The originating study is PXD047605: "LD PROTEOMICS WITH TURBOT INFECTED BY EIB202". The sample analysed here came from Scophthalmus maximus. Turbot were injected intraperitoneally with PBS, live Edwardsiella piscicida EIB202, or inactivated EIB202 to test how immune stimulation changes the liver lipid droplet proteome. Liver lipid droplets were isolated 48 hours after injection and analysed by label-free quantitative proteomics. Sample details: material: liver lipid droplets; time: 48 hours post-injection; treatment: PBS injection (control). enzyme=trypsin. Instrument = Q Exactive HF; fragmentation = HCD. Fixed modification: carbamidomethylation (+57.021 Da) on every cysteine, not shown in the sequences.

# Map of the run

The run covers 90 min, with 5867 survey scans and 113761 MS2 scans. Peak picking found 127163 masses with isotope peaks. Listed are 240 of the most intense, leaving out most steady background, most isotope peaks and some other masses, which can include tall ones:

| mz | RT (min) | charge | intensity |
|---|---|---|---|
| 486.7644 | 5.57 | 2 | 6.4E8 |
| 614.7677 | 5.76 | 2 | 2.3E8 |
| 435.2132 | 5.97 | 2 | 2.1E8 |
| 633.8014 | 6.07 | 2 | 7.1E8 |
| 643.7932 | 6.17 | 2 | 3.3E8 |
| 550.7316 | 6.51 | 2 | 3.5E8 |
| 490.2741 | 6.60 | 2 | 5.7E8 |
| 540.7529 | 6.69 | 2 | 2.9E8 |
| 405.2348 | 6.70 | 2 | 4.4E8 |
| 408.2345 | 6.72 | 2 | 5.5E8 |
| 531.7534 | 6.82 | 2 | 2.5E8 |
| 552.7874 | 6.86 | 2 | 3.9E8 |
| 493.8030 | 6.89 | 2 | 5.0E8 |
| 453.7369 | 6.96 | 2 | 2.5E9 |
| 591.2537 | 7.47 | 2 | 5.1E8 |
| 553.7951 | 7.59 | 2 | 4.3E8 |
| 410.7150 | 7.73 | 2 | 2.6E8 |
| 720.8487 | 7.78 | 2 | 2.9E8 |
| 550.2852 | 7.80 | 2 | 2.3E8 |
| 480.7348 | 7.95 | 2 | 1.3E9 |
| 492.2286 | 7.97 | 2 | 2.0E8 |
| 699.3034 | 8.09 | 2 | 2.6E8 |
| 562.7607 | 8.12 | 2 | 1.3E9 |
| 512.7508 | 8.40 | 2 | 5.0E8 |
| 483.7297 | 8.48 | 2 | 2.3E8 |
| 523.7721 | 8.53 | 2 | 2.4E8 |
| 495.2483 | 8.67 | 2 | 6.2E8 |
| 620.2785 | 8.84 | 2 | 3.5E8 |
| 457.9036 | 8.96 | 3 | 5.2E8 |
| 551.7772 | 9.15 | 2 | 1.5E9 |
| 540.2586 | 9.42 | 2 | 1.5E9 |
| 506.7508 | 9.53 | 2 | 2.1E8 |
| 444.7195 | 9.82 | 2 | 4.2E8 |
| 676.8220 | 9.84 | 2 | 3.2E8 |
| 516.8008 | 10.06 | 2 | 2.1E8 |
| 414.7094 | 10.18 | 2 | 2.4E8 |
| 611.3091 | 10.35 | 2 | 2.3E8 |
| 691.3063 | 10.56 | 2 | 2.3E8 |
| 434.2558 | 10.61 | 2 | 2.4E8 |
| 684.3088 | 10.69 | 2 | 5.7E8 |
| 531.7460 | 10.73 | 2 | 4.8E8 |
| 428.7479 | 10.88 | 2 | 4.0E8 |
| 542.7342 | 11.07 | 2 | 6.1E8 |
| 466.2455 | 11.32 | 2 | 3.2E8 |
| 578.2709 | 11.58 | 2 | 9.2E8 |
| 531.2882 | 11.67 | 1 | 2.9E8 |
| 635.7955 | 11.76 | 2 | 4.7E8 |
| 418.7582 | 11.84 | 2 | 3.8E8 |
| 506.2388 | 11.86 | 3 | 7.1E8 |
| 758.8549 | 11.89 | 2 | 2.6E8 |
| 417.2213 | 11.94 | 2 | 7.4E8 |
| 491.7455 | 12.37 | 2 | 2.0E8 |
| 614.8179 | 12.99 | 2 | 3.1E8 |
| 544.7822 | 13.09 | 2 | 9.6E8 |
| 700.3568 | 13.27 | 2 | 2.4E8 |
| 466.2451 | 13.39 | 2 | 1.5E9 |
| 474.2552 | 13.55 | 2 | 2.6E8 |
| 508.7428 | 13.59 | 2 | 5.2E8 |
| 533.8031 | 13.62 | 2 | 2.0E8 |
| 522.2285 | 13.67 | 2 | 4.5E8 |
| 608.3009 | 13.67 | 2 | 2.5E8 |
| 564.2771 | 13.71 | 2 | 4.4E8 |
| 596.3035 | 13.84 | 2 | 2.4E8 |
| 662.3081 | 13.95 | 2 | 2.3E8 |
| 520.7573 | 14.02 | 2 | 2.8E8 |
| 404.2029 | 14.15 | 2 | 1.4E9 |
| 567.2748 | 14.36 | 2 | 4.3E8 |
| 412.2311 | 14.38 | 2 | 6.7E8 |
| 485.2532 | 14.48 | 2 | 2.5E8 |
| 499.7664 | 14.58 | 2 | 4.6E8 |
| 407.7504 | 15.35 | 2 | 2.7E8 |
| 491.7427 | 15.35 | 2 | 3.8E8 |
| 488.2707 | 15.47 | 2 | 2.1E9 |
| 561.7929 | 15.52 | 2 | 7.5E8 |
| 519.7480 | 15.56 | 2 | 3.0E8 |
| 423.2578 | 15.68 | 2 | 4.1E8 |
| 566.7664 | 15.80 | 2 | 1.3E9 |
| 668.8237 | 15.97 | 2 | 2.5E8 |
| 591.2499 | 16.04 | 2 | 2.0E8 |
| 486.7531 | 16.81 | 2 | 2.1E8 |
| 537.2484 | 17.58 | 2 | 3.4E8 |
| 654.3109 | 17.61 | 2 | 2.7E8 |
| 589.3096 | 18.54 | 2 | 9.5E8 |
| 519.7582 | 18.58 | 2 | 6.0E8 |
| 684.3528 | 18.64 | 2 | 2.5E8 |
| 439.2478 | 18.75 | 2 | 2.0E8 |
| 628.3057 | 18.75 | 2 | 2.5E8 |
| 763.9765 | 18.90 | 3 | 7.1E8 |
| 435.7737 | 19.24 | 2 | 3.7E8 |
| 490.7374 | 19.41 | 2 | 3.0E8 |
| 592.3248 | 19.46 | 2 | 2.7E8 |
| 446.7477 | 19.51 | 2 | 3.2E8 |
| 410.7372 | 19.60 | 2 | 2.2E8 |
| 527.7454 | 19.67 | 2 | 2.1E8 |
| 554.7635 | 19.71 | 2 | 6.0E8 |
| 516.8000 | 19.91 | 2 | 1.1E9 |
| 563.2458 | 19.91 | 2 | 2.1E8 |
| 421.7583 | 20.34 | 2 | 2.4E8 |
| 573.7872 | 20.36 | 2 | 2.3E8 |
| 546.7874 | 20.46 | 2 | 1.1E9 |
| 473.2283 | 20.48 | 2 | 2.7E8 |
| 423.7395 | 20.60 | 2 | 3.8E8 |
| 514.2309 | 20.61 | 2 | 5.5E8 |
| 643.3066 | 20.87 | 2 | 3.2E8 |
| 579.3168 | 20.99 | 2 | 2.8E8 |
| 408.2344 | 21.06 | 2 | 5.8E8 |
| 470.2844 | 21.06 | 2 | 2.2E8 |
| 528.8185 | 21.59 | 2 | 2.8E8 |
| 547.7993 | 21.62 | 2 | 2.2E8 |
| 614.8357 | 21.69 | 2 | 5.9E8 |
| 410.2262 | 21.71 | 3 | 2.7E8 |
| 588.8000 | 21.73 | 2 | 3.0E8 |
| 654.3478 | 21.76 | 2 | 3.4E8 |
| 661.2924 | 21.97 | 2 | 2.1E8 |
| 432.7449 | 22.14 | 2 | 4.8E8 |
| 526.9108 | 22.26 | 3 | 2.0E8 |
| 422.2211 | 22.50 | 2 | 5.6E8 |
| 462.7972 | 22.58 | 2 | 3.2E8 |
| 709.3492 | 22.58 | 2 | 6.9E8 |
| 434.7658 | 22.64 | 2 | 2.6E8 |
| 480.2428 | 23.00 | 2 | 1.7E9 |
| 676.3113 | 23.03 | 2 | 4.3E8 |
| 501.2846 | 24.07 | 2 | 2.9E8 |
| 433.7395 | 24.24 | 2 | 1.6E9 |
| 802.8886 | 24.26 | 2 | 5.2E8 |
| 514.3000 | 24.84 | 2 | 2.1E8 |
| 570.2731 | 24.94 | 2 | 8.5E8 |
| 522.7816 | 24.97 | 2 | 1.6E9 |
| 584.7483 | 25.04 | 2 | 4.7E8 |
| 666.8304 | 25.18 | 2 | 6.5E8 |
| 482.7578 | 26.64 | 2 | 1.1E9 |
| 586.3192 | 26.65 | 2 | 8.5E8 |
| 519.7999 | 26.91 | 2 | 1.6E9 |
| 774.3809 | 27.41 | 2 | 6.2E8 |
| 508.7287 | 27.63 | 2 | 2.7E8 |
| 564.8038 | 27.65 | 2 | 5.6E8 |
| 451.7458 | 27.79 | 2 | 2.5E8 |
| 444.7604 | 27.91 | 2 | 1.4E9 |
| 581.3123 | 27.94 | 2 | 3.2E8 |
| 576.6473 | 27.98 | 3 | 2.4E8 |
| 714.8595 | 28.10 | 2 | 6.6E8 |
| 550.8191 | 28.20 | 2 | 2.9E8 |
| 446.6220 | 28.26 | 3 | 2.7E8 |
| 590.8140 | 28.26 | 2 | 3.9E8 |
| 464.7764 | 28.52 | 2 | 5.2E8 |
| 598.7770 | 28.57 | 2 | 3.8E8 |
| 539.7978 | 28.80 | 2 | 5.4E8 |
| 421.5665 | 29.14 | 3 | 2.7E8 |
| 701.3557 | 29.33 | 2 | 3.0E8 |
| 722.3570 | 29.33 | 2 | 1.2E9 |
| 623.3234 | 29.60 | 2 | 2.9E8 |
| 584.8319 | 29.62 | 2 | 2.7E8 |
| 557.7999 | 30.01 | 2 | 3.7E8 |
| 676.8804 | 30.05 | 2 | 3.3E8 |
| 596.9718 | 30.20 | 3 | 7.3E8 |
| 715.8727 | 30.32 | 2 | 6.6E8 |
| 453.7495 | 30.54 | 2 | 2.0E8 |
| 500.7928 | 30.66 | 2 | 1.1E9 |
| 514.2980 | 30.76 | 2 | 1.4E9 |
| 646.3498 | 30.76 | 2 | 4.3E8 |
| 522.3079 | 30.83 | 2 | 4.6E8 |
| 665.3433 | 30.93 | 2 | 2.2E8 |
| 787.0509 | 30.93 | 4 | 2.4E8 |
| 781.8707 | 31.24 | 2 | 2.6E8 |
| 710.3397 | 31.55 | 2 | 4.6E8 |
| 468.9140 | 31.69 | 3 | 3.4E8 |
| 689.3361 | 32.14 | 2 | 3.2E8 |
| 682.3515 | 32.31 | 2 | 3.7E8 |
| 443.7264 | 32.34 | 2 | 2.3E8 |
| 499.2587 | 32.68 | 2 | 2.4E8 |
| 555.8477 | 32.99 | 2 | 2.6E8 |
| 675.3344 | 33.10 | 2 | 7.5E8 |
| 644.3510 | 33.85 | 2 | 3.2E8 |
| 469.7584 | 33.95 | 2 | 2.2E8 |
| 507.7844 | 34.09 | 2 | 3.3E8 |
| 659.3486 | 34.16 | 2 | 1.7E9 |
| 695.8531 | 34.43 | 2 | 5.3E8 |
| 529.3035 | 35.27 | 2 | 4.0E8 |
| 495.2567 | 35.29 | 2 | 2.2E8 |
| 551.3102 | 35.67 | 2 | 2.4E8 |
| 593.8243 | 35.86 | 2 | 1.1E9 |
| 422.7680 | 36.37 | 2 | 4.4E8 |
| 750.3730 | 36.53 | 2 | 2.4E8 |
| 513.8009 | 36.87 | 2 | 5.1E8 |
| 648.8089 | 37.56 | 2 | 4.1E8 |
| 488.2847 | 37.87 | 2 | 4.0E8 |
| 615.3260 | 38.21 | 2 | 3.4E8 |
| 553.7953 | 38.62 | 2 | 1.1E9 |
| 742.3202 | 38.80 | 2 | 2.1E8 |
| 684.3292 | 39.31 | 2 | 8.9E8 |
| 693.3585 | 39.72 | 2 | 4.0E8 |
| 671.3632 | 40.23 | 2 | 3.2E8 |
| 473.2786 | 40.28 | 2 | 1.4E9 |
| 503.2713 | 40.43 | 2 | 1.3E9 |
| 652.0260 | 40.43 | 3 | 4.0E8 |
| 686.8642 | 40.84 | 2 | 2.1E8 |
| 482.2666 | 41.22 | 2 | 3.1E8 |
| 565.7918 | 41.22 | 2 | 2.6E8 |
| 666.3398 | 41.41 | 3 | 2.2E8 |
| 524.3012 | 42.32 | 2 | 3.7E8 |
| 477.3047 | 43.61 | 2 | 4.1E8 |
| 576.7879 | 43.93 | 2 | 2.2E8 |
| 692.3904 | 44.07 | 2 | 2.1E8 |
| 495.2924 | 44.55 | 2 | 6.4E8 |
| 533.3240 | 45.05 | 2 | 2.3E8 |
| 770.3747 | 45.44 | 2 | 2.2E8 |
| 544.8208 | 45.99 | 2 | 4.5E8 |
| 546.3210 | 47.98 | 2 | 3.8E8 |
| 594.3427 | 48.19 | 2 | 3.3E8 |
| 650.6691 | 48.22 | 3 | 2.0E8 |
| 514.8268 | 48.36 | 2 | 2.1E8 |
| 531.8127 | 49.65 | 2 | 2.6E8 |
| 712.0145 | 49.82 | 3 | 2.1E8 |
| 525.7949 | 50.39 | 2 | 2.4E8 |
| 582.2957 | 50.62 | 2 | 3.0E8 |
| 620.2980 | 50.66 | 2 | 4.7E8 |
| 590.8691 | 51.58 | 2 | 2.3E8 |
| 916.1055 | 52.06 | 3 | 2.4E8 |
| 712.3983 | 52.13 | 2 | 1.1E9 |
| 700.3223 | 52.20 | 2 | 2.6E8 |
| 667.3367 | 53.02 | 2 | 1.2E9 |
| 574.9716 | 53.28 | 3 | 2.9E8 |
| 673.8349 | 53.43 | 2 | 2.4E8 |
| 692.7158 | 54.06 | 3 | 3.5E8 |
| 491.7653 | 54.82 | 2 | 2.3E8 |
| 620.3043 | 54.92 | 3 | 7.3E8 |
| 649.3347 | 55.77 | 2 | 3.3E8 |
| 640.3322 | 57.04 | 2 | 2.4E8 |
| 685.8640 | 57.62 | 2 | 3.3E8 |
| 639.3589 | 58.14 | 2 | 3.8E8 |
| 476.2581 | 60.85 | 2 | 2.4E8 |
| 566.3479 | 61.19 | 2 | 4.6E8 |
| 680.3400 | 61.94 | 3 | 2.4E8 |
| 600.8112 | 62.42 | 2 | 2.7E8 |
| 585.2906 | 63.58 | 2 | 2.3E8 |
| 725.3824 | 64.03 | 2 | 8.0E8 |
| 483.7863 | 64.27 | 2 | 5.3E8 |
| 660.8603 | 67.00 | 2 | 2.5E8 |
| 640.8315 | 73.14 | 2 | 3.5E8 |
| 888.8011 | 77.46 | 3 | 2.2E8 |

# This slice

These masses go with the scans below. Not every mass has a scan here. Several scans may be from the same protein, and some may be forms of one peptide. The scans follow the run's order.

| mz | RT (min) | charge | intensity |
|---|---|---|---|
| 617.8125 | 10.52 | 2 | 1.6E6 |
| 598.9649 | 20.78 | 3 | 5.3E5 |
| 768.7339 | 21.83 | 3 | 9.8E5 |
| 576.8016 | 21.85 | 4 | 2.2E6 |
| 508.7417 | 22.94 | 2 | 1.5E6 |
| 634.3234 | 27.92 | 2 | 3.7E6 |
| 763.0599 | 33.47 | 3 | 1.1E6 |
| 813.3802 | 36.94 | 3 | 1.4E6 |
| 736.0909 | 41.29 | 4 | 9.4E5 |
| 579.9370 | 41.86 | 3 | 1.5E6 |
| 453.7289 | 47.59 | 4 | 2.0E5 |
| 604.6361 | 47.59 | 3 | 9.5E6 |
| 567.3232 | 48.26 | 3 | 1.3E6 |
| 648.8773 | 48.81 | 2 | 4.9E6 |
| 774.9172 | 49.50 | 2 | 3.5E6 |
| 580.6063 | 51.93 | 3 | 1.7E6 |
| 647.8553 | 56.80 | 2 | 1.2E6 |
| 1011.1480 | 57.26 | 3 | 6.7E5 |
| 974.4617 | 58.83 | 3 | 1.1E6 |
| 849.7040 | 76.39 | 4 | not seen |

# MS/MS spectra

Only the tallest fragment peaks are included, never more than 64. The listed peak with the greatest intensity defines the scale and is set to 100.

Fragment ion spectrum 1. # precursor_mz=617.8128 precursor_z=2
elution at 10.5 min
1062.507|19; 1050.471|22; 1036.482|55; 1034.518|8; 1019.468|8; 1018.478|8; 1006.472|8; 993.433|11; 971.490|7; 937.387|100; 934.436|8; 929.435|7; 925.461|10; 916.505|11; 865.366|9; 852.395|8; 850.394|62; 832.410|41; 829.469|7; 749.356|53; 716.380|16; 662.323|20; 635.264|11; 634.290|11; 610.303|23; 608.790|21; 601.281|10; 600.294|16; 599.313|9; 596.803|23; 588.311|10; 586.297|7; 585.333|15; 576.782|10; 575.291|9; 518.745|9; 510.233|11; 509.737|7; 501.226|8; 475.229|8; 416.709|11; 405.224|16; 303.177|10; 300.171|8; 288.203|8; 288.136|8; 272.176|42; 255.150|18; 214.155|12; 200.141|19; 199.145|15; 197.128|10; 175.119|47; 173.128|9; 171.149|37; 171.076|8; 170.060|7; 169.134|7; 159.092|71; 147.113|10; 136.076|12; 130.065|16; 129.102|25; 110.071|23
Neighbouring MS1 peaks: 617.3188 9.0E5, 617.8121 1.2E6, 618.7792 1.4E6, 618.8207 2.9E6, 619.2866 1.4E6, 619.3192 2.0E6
Possible sequences:
#1 VVWTSSSNAQR (99%)
Source protein: 3-keto-steroid reductase/17-beta-hydroxysteroid dehydrogenase 7 (hsd17b7, A0A8D3AAK0)
Fragment matches:
y1	175.12
y2	303.18
y5	575.29
y6	662.32
y7	749.36
y8	850.39
y9	1036.48
y9²⁺	518.75
b2	199.15
y9-H2O	1018.48
y9-H2O²⁺	509.74
y9-NH3²⁺	510.23
a2	171.15
imm(W)	159.09

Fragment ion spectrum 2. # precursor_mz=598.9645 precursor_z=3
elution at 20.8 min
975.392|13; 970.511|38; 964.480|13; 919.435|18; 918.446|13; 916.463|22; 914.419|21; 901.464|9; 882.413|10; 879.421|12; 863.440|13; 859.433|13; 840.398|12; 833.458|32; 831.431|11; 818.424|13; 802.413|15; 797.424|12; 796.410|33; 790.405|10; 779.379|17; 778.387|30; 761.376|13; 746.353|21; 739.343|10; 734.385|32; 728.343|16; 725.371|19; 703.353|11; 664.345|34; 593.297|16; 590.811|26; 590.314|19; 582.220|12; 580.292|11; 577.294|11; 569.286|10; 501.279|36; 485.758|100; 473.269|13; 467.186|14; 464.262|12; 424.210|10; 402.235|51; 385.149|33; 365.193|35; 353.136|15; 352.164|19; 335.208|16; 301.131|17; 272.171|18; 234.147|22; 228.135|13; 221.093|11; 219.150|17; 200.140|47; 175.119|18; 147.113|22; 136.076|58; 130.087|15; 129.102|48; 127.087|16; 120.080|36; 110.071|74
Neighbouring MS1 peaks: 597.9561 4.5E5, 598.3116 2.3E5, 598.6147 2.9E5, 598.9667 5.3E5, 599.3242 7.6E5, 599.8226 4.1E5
Possible sequences:
#1 YHSLTSGLGTNYTQPR (99%)
Source protein: 3-keto-steroid reductase/17-beta-hydroxysteroid dehydrogenase 7 (hsd17b7, A0A8D3AAK0)
Fragment matches:
y1	175.12
y2	272.17
y4	501.28
y5	664.35
y6	778.39
y7	879.42
b2	301.13
b7	746.35
b8	859.43
b9	916.46
y8-H2O	918.45
y8-NH3	919.44
b7-H2O	728.34
precursor-NH3³⁺	593.30
GLG internal	228.14
imm(H)	110.07
imm(Y)	136.08

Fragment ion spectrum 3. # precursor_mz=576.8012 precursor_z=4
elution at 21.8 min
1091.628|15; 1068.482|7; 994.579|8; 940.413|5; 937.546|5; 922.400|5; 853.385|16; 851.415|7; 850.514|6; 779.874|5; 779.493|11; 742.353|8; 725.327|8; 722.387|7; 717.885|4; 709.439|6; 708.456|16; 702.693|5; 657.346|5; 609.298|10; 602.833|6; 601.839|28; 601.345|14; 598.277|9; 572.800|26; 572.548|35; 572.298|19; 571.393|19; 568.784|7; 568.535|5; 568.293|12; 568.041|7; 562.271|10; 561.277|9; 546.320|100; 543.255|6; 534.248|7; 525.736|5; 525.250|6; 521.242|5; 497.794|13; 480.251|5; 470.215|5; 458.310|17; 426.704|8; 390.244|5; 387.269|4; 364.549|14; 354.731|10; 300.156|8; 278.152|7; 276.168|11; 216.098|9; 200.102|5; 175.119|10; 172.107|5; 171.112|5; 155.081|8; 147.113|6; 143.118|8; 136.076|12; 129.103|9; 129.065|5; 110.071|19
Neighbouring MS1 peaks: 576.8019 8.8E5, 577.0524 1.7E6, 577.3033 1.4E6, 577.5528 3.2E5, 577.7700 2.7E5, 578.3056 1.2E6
Possible sequences:
#1 QAIEHYQSQQPGSAAHLALVR (99%)
Source protein: Signal recognition particle subunit SRP72 (SRP72, A0A8D3CP59)
Fragment matches:
y1	175.12
y3	387.27
y4	458.31
y5	571.39
y6	708.46
y6²⁺	354.73
y7	779.49
y7²⁺	390.24
y8	850.51
y9	937.55
y10	994.58
y10²⁺	497.79
y11	1091.63
y11²⁺	546.32
y11³⁺	364.55
y14²⁺	717.89
b2	200.10
b6	742.35
b9²⁺	543.26
y12-H2O²⁺	601.35
y12-NH3²⁺	601.84
b5-H2O	561.28
b5-NH3	562.27
b6-NH3	725.33
b7-NH3	853.39
b7-H2O²⁺	426.70
b8-NH3	940.41
b8-H2O²⁺	470.22
b9-NH3	1068.48
b9-H2O²⁺	534.25
b10-H2O²⁺	598.28
a2	172.11
precursor-H2O⁴⁺	572.30
precursor-NH3⁴⁺	572.55
PG internal	155.08
QS internal	216.10
imm(H)	110.07
imm(Y)	136.08
precursor-NH3⁴⁺ iso1	572.80

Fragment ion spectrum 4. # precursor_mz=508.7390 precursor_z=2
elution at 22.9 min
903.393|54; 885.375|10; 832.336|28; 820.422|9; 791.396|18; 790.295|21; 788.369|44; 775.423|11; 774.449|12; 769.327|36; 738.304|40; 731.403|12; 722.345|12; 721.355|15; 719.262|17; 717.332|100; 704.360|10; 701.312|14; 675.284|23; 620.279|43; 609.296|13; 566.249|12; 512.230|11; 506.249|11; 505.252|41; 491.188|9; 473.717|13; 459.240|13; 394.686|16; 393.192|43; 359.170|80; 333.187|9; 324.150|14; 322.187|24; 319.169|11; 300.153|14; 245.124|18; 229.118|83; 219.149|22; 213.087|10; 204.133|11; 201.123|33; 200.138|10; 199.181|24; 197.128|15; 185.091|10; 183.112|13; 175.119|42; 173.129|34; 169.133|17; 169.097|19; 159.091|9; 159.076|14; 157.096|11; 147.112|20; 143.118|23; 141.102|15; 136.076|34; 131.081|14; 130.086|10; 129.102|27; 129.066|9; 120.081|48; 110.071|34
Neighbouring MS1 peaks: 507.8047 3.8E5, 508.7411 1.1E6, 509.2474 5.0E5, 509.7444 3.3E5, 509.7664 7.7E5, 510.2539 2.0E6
Possible sequences:
#1 LDAPDWSGR (90%)
Source protein: a variant or close relative of NECAP PHear domain-containing protein (necap2, A0A8D3BVR0)
Fragment matches:
y1	175.12
y3	319.17
y4	505.25
y5	620.28
y6	717.33
y6²⁺	359.17
y7	788.37
y7²⁺	394.69
y8	903.39
b2	229.12
b3	300.15
b5	512.23
a2	201.12
imm(W)	159.09

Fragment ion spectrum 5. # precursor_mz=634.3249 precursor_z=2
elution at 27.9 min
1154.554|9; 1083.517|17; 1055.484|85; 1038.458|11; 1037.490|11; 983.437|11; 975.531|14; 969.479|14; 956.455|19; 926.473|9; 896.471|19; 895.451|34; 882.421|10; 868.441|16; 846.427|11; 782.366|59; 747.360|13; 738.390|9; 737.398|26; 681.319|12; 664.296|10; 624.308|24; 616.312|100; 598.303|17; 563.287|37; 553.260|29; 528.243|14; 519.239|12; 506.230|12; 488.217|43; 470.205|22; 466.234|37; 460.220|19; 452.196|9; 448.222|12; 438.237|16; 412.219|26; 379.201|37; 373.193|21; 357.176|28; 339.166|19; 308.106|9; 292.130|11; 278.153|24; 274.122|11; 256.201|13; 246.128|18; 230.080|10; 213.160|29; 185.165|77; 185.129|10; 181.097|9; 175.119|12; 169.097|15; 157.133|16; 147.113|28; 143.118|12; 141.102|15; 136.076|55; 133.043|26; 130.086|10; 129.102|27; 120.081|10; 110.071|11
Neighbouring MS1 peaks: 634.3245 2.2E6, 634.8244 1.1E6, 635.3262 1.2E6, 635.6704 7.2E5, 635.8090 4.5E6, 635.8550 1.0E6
Possible sequences:
#1 IVCLTQN(+0.98)GSFK (99%)
Source protein: Signal recognition particle subunit SRP72 (SRP72, A0A8D3CP59)
Fragment matches:
y1	147.11
y4	438.24
y5	553.26
y6	681.32
y7	782.37
y8	895.45
y9	1055.48
y9²⁺	528.24
y10	1154.55
b2	213.16
b3	373.19
y1-H2O	129.10
y1-NH3	130.09
y6-NH3	664.30
y9-NH3	1038.46
y9-H2O²⁺	519.24
b9-H2O	956.46
a2	185.17
GSF internal	292.13
imm(F)	120.08
imm(C(cam))	133.04

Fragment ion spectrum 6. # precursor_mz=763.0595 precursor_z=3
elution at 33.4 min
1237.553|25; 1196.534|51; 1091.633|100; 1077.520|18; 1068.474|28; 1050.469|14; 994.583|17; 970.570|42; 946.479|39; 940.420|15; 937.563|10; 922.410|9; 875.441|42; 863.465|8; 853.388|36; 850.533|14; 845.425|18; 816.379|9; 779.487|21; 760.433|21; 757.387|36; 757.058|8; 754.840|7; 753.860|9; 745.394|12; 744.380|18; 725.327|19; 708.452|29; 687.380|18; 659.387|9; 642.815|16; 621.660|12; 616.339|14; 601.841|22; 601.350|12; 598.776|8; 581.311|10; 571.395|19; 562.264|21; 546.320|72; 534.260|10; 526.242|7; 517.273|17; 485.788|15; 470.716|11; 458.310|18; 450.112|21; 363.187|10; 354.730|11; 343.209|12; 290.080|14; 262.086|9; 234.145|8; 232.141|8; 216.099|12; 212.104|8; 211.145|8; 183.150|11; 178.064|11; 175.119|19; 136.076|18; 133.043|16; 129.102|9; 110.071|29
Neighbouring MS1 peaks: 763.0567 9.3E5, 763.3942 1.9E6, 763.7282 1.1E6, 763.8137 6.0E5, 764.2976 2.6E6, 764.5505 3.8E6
Compared with scan 3, this peptide measures about 17.02 Da lighter. Recurring here: scan 3's y6, y6²⁺, y7, y8, y9, y10, y11 and y11²⁺. Moved by the same mass: scan 3's b6 to 725.33.
Possible sequences:
#1 (-17.03)-QAIEHYQSQQPGSAAHLALVR (99%)
Source protein: Signal recognition particle subunit SRP72 (SRP72, A0A8D3CP59)
Fragment matches:
y1	175.12
y4	458.31
y5	571.40
y6	708.45
y6²⁺	354.73
y7	779.49
y8	850.53
y9	937.56
y10	994.58
y11	1091.63
y11²⁺	546.32
y16²⁺	863.47
b5	562.26
b6	725.33
b7	853.39
b8	940.42
b8²⁺	470.72
b9	1068.47
b10	1196.53
b10²⁺	598.78
b14²⁺	754.84
y12-H2O²⁺	601.35
y12-NH3²⁺	601.84
b8-H2O	922.41
b9-H2O	1050.47
precursor-H2O³⁺	757.06
precursor-NH3³⁺	757.39
QS internal	216.10
imm(H)	110.07
imm(Y)	136.08
Probable co-eluting peptide: CECMAGMAVGLDGR (2+), giving y2 232.14, b2 290.08, b3 450.11, y5 517.27, y6 616.34, y7 687.38, y9 875.44, y10 946.48, y11 1077.52, y12 1237.55

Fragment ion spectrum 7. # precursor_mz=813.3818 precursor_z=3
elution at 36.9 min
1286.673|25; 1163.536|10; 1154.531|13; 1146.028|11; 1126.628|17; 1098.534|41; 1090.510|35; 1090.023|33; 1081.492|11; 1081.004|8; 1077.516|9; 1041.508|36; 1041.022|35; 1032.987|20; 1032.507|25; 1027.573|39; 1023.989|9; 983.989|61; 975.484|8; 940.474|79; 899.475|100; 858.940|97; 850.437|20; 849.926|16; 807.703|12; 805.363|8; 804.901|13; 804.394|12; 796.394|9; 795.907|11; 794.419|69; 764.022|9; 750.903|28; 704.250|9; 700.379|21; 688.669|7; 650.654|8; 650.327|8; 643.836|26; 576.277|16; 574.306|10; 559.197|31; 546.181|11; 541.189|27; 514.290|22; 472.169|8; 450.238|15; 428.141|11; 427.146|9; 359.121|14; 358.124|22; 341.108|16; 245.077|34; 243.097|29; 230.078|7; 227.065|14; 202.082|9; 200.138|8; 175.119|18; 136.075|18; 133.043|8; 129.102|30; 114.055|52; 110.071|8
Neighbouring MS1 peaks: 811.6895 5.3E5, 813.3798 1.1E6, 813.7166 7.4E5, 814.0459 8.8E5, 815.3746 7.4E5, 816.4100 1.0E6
Possible sequences:
#1 (+42.01)-AEDNSYESTLCVKPEVHVYR (99%)
Source protein: NECAP PHear domain-containing protein (necap2, A0A8D3BVR0)
Fragment matches:
y1	175.12
y4	574.31
y7	899.48
y7²⁺	450.24
y8	1027.57
y8²⁺	514.29
y9	1126.63
y10	1286.67
y10²⁺	643.84
y11²⁺	700.38
y12²⁺	750.90
y13²⁺	794.42
y14²⁺	858.94
y15²⁺	940.47
y16²⁺	983.99
y17²⁺	1041.02
y18²⁺	1098.53
b1	114.06
b2	243.10
b3	358.12
b4	472.17
b5	559.20
y14-H2O²⁺	849.93
y14-NH3²⁺	850.44
y16-NH3²⁺	975.48
y17-NH3²⁺	1032.51
y18-NH3²⁺	1090.02
y19-NH3²⁺	1154.53
b5-H2O	541.19
b6-H2O	704.25
precursor-NH3³⁺	807.70
NS internal	202.08
ED-H2O internal	227.07
DN internal	230.08
ED internal	245.08
EDN-H2O internal	341.11
EDN internal	359.12
imm(H)	110.07
imm(C(cam))	133.04
imm(Y)	136.08

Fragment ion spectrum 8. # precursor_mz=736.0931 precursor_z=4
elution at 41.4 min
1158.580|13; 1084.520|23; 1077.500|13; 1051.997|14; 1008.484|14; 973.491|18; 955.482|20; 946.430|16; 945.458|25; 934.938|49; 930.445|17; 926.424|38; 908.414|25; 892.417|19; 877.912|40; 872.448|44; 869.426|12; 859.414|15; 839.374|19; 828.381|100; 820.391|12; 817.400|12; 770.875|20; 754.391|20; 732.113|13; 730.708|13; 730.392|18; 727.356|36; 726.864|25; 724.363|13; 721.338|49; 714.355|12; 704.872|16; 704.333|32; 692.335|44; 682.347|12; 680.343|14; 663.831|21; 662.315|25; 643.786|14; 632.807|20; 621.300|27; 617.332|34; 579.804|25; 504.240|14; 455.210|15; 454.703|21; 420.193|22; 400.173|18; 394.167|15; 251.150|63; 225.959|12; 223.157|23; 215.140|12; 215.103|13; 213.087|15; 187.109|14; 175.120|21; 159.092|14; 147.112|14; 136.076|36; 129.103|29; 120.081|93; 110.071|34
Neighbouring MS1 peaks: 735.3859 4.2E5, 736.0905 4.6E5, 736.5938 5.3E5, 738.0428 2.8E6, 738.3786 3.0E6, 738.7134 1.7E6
Possible sequences:
#1 HLPSADAM(+15.99)SFNVDVDELENSHGATNVR (99%)
Source protein: Signal recognition particle subunit SRP72 (SRP72, A0A8D3CP59)
Fragment matches:
y1	175.12
y6	617.33
y7	754.39
y9	955.48
y10	1084.52
y12²⁺	663.83
y13²⁺	721.34
y14²⁺	770.88
y15²⁺	828.38
y16²⁺	877.91
y17²⁺	934.94
y18²⁺	1008.48
y19²⁺	1052.00
b2	251.15
b6	621.30
b7	692.34
b8	839.37
b8²⁺	420.19
b12²⁺	643.79
y17-NH3²⁺	926.42
b9-H2O²⁺	454.70
a2	223.16
VD-CO internal	187.11
VD internal	215.10
imm(H)	110.07
imm(F)	120.08

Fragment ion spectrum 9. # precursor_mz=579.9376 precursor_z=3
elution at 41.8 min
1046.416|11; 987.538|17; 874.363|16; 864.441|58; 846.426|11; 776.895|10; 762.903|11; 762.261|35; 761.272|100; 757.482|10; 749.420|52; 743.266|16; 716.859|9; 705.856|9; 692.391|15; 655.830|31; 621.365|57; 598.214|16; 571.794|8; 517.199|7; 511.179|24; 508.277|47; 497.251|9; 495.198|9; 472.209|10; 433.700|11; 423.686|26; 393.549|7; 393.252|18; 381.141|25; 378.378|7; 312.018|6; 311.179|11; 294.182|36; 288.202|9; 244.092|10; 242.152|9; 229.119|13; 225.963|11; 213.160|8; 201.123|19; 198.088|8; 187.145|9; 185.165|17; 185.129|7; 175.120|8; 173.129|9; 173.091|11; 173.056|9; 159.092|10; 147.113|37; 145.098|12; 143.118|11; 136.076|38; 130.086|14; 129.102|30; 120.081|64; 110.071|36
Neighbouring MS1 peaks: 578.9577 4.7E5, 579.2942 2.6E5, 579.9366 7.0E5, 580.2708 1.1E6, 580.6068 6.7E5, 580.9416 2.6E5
Possible sequences:
#1 YSHEEDIDGAIDVFK (99%)
Source protein: Signal recognition particle subunit SRP72 (SRP72, A0A8D3CP59)
Fragment matches:
y1	147.11
y2	294.18
y3	393.25
y4	508.28
y5	621.37
y5²⁺	311.18
y6	692.39
y7	749.42
y8	864.44
b4	517.20
b6	761.27
b6²⁺	381.14
b7	874.36
b8²⁺	495.20
b9	1046.42
y1-H2O	129.10
y1-NH3	130.09
y8-H2O	846.43
b6-H2O	743.27
DG internal	173.06
AI internal	185.13
DI-CO internal	201.12
DI internal	229.12
GAI internal	242.15
DGA internal	244.09
HEED internal	511.18
imm(H)	110.07
imm(F)	120.08
imm(Y)	136.08

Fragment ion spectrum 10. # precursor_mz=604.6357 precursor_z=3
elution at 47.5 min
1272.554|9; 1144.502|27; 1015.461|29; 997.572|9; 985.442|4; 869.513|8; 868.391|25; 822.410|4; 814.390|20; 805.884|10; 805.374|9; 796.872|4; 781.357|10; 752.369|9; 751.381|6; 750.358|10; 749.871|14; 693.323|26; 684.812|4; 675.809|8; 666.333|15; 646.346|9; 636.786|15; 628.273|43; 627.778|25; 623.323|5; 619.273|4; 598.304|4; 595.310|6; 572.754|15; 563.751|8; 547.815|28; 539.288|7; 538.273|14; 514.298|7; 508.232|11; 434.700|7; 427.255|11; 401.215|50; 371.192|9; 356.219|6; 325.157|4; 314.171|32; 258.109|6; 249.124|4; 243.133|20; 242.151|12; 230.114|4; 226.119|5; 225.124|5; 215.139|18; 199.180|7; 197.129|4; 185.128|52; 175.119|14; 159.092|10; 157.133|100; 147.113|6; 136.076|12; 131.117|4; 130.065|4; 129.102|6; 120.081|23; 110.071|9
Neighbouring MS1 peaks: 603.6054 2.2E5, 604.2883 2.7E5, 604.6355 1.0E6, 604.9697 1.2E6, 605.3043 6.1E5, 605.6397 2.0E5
Possible sequences:
#1 AIELLQEFSDQHPER (99%)
Source protein: Signal recognition particle subunit SRP72 (SRP72, A0A8D3CP59)
Fragment matches:
y1	175.12
y3	401.22
y4	538.27
y5	666.33
y6	781.36
y7	868.39
y7²⁺	434.70
y8	1015.46
y8²⁺	508.23
y9	1144.50
y9²⁺	572.75
y10	1272.55
y10²⁺	636.79
y11²⁺	693.32
y12²⁺	749.87
y13²⁺	814.39
b2	185.13
b3	314.17
b4	427.26
y5-NH3²⁺	325.16
y9-H2O²⁺	563.75
y10-H2O²⁺	627.78
y10-NH3²⁺	628.27
y11-NH3²⁺	684.81
y13-NH3²⁺	805.88
a2	157.13
IE-CO internal	215.14
IE-H2O internal	225.12
QE-CO internal	230.11
LQ internal	242.15
IE internal	243.13
QE internal	258.11
IEL internal	356.22
LQE internal	371.19
imm(H)	110.07
imm(F)	120.08

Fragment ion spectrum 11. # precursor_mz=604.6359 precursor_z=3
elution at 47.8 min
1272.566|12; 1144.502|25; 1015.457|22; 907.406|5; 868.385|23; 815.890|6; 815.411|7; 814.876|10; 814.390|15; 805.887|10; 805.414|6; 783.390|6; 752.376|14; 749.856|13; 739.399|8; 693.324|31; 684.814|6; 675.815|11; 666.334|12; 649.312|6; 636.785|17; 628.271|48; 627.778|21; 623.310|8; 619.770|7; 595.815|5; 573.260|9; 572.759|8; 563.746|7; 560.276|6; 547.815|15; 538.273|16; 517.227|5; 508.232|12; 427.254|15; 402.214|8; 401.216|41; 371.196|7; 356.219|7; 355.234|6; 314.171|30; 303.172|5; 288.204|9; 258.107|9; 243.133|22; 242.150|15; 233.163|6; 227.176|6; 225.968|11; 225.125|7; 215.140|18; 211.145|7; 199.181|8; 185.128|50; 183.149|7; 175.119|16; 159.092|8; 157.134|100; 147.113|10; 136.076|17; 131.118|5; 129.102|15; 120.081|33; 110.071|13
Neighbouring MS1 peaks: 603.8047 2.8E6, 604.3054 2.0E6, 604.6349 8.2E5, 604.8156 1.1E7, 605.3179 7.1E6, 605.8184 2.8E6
The same precursor as scan 10 and at about the same time. Recurring here: that scan's y8, y8²⁺, y9, y9²⁺, y10, y10²⁺, y11²⁺ and y13²⁺.
Possible sequences:
#1 AIELLQEFSDQHPER (99%)
Source protein: Signal recognition particle subunit SRP72 (SRP72, A0A8D3CP59)
Fragment matches:
y1	175.12
y3	401.22
y4	538.27
y5	666.33
y7	868.39
y8	1015.46
y8²⁺	508.23
y9	1144.50
y9²⁺	572.76
y10	1272.57
y10²⁺	636.79
y11²⁺	693.32
y13²⁺	814.39
b2	185.13
b3	314.17
b4	427.25
y5-NH3	649.31
y9-H2O²⁺	563.75
y10-H2O²⁺	627.78
y10-NH3²⁺	628.27
y11-NH3²⁺	684.81
a2	157.13
LL-CO internal	199.18
IE-CO internal	215.14
IE-H2O internal	225.13
LL internal	227.18
LQ internal	242.15
IE internal	243.13
QE internal	258.11
LLQ internal	355.23
IEL internal	356.22
imm(H)	110.07
imm(F)	120.08
y9²⁺ iso1	573.26

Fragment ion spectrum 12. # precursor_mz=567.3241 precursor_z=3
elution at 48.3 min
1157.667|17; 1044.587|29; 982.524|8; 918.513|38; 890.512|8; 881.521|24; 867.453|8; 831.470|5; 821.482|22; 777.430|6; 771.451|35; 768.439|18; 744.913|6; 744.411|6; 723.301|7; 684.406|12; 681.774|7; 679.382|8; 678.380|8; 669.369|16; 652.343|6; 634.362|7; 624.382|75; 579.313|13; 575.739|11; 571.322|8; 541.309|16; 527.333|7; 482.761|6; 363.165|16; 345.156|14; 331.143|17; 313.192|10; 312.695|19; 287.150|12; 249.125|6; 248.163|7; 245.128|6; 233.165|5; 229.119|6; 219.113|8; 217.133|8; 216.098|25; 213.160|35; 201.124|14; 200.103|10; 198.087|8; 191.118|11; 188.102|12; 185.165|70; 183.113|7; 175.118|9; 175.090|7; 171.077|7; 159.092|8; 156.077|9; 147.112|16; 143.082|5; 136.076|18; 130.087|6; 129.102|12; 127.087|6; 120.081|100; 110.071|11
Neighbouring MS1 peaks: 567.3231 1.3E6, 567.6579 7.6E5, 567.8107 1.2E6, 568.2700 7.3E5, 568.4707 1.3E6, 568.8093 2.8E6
Possible sequences:
#1 LVMAQLYLVQGHVTK (99%)
Source protein: Signal recognition particle subunit SRP72 (SRP72, A0A8D3CP59)
Fragment matches:
y1	147.11
y2	248.16
y5	541.31
y6	669.37
y7	768.44
y8	881.52
y9	1044.59
y10	1157.67
y13²⁺	744.41
b2	213.16
b14²⁺	777.43
y1-H2O	129.10
y1-NH3	130.09
y6-NH3	652.34
y11-H2O²⁺	634.36
a2	185.17
MAQ internal	331.14
imm(H)	110.07
imm(Y)	136.08
y13²⁺ iso1	744.91

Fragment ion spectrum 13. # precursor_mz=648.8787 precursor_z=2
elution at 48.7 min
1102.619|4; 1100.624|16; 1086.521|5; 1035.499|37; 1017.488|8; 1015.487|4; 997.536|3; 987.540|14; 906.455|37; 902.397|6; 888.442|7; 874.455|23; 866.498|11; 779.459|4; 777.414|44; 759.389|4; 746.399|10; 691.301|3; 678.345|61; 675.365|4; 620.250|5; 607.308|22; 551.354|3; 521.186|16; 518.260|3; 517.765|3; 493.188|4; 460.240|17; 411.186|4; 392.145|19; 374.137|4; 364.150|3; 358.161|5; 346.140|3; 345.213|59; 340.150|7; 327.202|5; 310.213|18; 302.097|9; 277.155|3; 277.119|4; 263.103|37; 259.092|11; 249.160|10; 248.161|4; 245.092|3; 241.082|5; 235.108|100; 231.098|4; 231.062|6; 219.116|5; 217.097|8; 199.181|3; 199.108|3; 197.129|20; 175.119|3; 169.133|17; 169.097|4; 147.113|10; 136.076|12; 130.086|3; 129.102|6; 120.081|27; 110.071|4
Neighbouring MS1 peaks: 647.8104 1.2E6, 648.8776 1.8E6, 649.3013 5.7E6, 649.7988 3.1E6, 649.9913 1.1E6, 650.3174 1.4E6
Possible sequences:
#1 PVLIQVAQLCR (98%)
Source protein: Signal recognition particle subunit SRP72 (SRP72, A0A8D3CP59)
Fragment matches:
y1	175.12
y6	746.40
y7	874.46
y8	987.54
y9	1100.62
b2	197.13
b3	310.21
b5	551.35
a2	169.13

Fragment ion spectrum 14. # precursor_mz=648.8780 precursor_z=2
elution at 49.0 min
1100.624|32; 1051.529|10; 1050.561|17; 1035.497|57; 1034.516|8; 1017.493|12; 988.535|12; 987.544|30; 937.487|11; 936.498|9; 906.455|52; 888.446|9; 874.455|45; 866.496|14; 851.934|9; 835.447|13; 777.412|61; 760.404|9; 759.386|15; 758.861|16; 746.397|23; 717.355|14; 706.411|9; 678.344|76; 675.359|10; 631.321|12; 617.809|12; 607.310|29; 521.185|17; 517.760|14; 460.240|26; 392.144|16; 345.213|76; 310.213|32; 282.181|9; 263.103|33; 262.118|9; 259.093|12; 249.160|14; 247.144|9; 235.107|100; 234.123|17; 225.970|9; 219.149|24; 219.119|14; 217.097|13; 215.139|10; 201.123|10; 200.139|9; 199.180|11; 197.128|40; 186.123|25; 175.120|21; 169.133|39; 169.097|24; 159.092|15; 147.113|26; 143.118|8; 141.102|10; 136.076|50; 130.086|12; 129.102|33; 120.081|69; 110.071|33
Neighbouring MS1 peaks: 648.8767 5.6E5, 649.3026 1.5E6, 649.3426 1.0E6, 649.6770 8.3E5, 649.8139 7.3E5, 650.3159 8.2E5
Same precursor as scan 13 and at about the same time. Shared peaks include that scan's b2, b3, y1, y6, y7, y8 and y9.
Possible sequences:
#1 PVLIQVAQLCR (98%)
Source protein: Signal recognition particle subunit SRP72 (SRP72, A0A8D3CP59)
Fragment matches:
y1	175.12
y6	746.40
y7	874.46
y8	987.54
y9	1100.62
b2	197.13
b3	310.21
a2	169.13

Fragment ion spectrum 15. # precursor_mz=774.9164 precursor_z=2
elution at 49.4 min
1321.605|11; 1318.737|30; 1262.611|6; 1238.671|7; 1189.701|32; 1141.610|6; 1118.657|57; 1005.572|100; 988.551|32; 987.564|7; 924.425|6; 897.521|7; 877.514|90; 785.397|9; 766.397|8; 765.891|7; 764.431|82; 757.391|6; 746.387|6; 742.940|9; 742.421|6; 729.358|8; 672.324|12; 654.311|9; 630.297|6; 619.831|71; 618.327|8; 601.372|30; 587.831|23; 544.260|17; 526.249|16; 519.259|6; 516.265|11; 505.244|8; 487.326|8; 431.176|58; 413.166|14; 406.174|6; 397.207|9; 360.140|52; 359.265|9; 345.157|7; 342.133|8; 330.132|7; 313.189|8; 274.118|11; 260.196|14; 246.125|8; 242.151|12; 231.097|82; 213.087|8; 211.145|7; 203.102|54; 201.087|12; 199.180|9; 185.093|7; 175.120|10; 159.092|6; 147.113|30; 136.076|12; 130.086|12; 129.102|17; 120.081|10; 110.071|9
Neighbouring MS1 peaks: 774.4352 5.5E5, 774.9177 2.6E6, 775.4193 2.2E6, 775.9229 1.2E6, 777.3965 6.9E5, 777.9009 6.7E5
Possible sequences:
#1 TEEALQLYNQVIK (99%)
Source protein: Signal recognition particle subunit SRP72 (SRP72, A0A8D3CP59)
Fragment matches:
y1	147.11
y2	260.20
y3	359.27
y4	487.33
y5	601.37
y6	764.43
y7	877.51
y8	1005.57
y9	1118.66
y10	1189.70
y11	1318.74
b2	231.10
b3	360.14
b4	431.18
b5	544.26
b6	672.32
b7	785.40
y1-H2O	129.10
y1-NH3	130.09
y8-NH3	988.55
b2-H2O	213.09
b3-H2O	342.13
b4-H2O	413.17
b5-H2O	526.25
b6-H2O	654.31
a2	203.10
a5	516.27
precursor-NH3²⁺	766.40
EA internal	201.09
LQ internal	242.15
ALQ internal	313.19
EEA internal	330.13
YNQ internal	406.17
YNQV internal	505.24
QLYN internal	519.26
imm(Y)	136.08

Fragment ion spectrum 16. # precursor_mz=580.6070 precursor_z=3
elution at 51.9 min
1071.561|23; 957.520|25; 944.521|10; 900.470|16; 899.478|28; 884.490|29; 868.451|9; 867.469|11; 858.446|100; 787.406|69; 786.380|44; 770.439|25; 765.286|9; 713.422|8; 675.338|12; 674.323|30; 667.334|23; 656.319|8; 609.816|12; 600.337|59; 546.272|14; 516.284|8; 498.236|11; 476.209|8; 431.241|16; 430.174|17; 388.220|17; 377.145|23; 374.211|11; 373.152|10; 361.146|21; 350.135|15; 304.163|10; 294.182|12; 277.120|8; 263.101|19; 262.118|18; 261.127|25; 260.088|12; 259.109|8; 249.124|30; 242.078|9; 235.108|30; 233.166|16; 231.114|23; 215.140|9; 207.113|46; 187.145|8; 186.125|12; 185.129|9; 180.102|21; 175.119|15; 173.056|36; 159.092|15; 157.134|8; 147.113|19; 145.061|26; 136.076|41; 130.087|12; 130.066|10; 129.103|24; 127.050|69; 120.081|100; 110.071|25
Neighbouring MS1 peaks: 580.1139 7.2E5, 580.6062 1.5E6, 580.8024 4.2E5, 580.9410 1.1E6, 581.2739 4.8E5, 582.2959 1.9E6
Possible sequences:
#1 GDSFDFNVALQDHFK (99%)
Source protein: NECAP PHear domain-containing protein (necap2, A0A8D3BVR0)
Fragment matches:
y1	147.11
y2	294.18
y3	431.24
y4	546.27
y5	674.32
y6	787.41
y7	858.45
y8	957.52
y9	1071.56
y10²⁺	609.82
y11²⁺	667.33
b2	173.06
b3	260.09
y1-H2O	129.10
y1-NH3	130.09
y5-H2O	656.32
b3-H2O	242.08
b7-H2O	765.29
a2	145.06
AL-CO internal	157.13
AL internal	185.13
SF-CO internal	207.11
SF internal	235.11
FN internal	262.12
FD internal	263.10
DSF internal	350.14
DFN internal	377.15
imm(H)	110.07
imm(F)	120.08

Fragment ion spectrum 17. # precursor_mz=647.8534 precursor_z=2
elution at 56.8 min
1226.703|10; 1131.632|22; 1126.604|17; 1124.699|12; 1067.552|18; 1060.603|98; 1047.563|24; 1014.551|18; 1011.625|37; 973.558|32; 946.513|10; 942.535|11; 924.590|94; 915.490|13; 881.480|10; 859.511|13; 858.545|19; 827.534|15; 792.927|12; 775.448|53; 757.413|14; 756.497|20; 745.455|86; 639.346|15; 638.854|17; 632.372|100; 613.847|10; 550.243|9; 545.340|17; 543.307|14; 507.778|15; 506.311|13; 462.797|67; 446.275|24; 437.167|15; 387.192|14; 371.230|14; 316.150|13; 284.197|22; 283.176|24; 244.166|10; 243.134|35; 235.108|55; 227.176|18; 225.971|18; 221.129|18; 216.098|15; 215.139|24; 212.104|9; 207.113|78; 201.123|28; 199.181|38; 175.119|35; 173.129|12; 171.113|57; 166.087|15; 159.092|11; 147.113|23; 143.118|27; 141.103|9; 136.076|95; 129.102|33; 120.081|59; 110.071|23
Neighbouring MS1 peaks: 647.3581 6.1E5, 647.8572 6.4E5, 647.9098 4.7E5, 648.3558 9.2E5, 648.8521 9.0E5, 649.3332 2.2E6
Possible sequences:
#1 YASDLLSVALSR (99%)
Source protein: 3-keto-steroid reductase/17-beta-hydroxysteroid dehydrogenase 7 (hsd17b7, A0A8D3AAK0)
Fragment matches:
y1	175.12
y4	446.28
y5	545.34
y6	632.37
y7	745.46
y8	858.55
y9	973.56
y10	1060.60
y11	1131.63
b2	235.11
b4	437.17
b5	550.24
a2	207.11
precursor-H2O²⁺	638.85
precursor-NH3²⁺	639.35
VAL internal	284.20
SDL internal	316.15
LSVA internal	371.23
imm(Y)	136.08

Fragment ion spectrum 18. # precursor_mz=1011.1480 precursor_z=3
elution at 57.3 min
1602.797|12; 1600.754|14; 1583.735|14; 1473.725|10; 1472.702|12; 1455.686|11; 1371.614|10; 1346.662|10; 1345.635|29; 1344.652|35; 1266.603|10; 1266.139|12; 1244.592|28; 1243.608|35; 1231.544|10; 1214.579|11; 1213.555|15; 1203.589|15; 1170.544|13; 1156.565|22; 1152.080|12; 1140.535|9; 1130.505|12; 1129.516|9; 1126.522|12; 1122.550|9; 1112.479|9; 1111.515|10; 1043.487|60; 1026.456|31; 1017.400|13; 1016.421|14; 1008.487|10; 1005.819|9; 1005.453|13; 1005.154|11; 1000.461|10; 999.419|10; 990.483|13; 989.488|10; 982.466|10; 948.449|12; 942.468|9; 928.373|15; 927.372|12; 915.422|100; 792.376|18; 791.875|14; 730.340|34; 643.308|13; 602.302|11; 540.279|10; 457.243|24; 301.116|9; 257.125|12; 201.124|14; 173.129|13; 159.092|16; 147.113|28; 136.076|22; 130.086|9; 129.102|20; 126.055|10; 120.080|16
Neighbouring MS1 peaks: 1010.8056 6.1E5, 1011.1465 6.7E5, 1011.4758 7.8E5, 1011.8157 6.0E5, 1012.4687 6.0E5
Possible sequences: no confident match
Several fragments fit a peptide of similar m/z: GNEEEDGTLALTSIQQTSIQGQSGEFYK (3+), giving y1 147.11, b3 301.12, y3 457.24, y5 643.31, y6 730.34, y8 915.42, b10 1016.42, y10 1156.57, y12 1344.65, y13 1472.70, y14 1600.75

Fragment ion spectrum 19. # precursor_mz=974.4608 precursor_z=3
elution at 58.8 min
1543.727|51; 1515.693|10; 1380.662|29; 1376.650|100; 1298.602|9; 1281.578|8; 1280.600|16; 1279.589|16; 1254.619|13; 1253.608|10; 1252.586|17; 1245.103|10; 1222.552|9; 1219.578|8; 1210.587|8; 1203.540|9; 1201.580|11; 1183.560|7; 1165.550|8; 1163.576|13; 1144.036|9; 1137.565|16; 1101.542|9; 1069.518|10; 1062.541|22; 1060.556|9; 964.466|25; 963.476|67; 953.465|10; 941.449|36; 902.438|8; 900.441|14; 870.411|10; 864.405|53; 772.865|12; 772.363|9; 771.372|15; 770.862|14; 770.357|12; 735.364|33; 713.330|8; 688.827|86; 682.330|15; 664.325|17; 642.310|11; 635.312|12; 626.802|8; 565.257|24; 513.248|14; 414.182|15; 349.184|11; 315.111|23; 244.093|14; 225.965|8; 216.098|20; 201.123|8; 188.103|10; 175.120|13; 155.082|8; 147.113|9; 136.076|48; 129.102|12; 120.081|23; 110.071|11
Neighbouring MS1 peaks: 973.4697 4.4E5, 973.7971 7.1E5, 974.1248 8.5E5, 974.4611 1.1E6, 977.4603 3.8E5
Possible sequences:
#1 NTGELFAHAPVDQYPGCVVEAVTDSSR via the M+2 peak (99%)
Source protein: NECAP PHear domain-containing protein (necap2, A0A8D3BVR0)
Fragment matches:
y1	175.12
y3	349.18
y5	565.26
y6	664.33
y7	735.36
y8	864.41
y9	963.48
y10	1062.54
y12	1279.59
y13	1376.65
y13²⁺	688.83
y14²⁺	770.36
b2	216.10
b8	870.41
b9	941.45
b11	1137.57
b12	1252.59
b12²⁺	626.80
b13	1380.66
b14	1543.73
b14²⁺	772.36
b23-H2O²⁺	1219.58
a2	188.10
PG internal	155.08
VT internal	201.12
DQ internal	244.09
PGC internal	315.11
PGCV internal	414.18
PGCVV internal	513.25
imm(H)	110.07
imm(F)	120.08
imm(Y)	136.08
y14²⁺ iso1	770.86
b14²⁺ iso1	772.87
y12 iso1	1280.60

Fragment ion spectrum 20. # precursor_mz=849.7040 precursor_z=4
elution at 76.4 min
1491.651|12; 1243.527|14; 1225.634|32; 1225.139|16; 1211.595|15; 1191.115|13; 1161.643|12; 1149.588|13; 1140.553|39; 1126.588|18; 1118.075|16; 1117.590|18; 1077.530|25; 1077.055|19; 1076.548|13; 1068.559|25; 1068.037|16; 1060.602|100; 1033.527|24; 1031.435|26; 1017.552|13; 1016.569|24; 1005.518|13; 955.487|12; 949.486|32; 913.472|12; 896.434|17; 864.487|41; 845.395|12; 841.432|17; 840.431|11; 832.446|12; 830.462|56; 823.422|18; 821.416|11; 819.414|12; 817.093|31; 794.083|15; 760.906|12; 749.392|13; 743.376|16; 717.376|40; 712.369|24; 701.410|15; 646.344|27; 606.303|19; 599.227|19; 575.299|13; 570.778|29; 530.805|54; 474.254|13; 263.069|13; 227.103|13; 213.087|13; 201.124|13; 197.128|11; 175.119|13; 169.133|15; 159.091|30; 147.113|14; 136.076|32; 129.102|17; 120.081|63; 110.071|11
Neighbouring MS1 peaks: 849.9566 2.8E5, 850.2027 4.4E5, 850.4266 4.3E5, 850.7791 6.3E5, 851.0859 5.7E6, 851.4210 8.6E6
Possible sequences:
#1 SALLASHTDAHVDLLHLDVGSVQSVLAAAEEVK (90%)
Source protein: 3-keto-steroid reductase/17-beta-hydroxysteroid dehydrogenase 7 (hsd17b7, A0A8D3AAK0)
Fragment matches:
y1	147.11
y5	575.30
y6	646.34
y7	717.38
y8	830.46
y10	1016.57
b9	896.43
b16²⁺	841.43
b18²⁺	955.49
b20²⁺	1033.53
b21²⁺	1077.06
b22²⁺	1126.59
b23³⁺	794.08
y1-H2O	129.10
b10-H2O	949.49
b16-H2O²⁺	832.45
b21-H2O²⁺	1068.04
b22-H2O²⁺	1117.59
b24-H2O²⁺	1225.14
b24-NH3²⁺	1225.63
imm(H)	110.07

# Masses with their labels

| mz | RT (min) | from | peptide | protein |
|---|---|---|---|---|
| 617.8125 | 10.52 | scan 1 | VVWTSSSNAQR | hsd17b7 |
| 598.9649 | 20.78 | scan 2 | YHSLTSGLGTNYTQPR | hsd17b7 |
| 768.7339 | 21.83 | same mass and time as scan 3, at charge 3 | QAIEHYQSQQPGSAAHLALVR | SRP72 |
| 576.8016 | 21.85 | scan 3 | QAIEHYQSQQPGSAAHLALVR | SRP72 |
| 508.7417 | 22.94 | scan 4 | LDAPDWSGR | a variant or close relative of necap2 |
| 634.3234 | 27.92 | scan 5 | IVCLTQN(+0.98)GSFK | SRP72 |
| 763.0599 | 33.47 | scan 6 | (-17.03)-QAIEHYQSQQPGSAAHLALVR | SRP72 |
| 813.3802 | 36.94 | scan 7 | (+42.01)-AEDNSYESTLCVKPEVHVYR | necap2 |
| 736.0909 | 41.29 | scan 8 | HLPSADAM(+15.99)SFNVDVDELENSHGATNVR | SRP72 |
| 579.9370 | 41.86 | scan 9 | YSHEEDIDGAIDVFK | SRP72 |
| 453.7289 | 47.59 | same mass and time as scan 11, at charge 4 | AIELLQEFSDQHPER | SRP72 |
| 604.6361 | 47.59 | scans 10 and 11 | AIELLQEFSDQHPER | SRP72 |
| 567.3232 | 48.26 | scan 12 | LVMAQLYLVQGHVTK | SRP72 |
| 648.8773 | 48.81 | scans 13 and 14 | PVLIQVAQLCR | SRP72 |
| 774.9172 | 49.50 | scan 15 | TEEALQLYNQVIK | SRP72 |
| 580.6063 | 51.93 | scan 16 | GDSFDFNVALQDHFK | necap2 |
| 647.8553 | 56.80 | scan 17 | YASDLLSVALSR | hsd17b7 |
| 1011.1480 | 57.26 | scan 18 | unlabelled | - |
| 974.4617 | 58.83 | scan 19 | NTGELFAHAPVDQYPGCVVEAVTDSSR via the M+2 peak | necap2 |
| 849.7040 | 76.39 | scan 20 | SALLASHTDAHVDLLHLDVGSVQSVLAAAEEVK | hsd17b7 |

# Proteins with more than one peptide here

- Scans 1, 2, 17 and 20: 4 peptides of 3-keto-steroid reductase/17-beta-hydroxysteroid dehydrogenase 7 (hsd17b7, A0A8D3AAK0). These scans cover residues 54-86, 174-184, 206-217 and 293-308 of its 342 residues.
- Scans 3, 5, 6, 8, 9, 10, 11, 12, 13, 14 and 15: 8 peptides of Signal recognition particle subunit SRP72 (SRP72, A0A8D3CP59). These scans cover residues 49-59, 241-253, 339-349, 356-370, 376-390, 415-450 and 504-530 of its 674 residues.
- Scans 4, 7, 16 and 19: 4 peptides of NECAP PHear domain-containing protein (necap2, A0A8D3BVR0) or of its close relatives.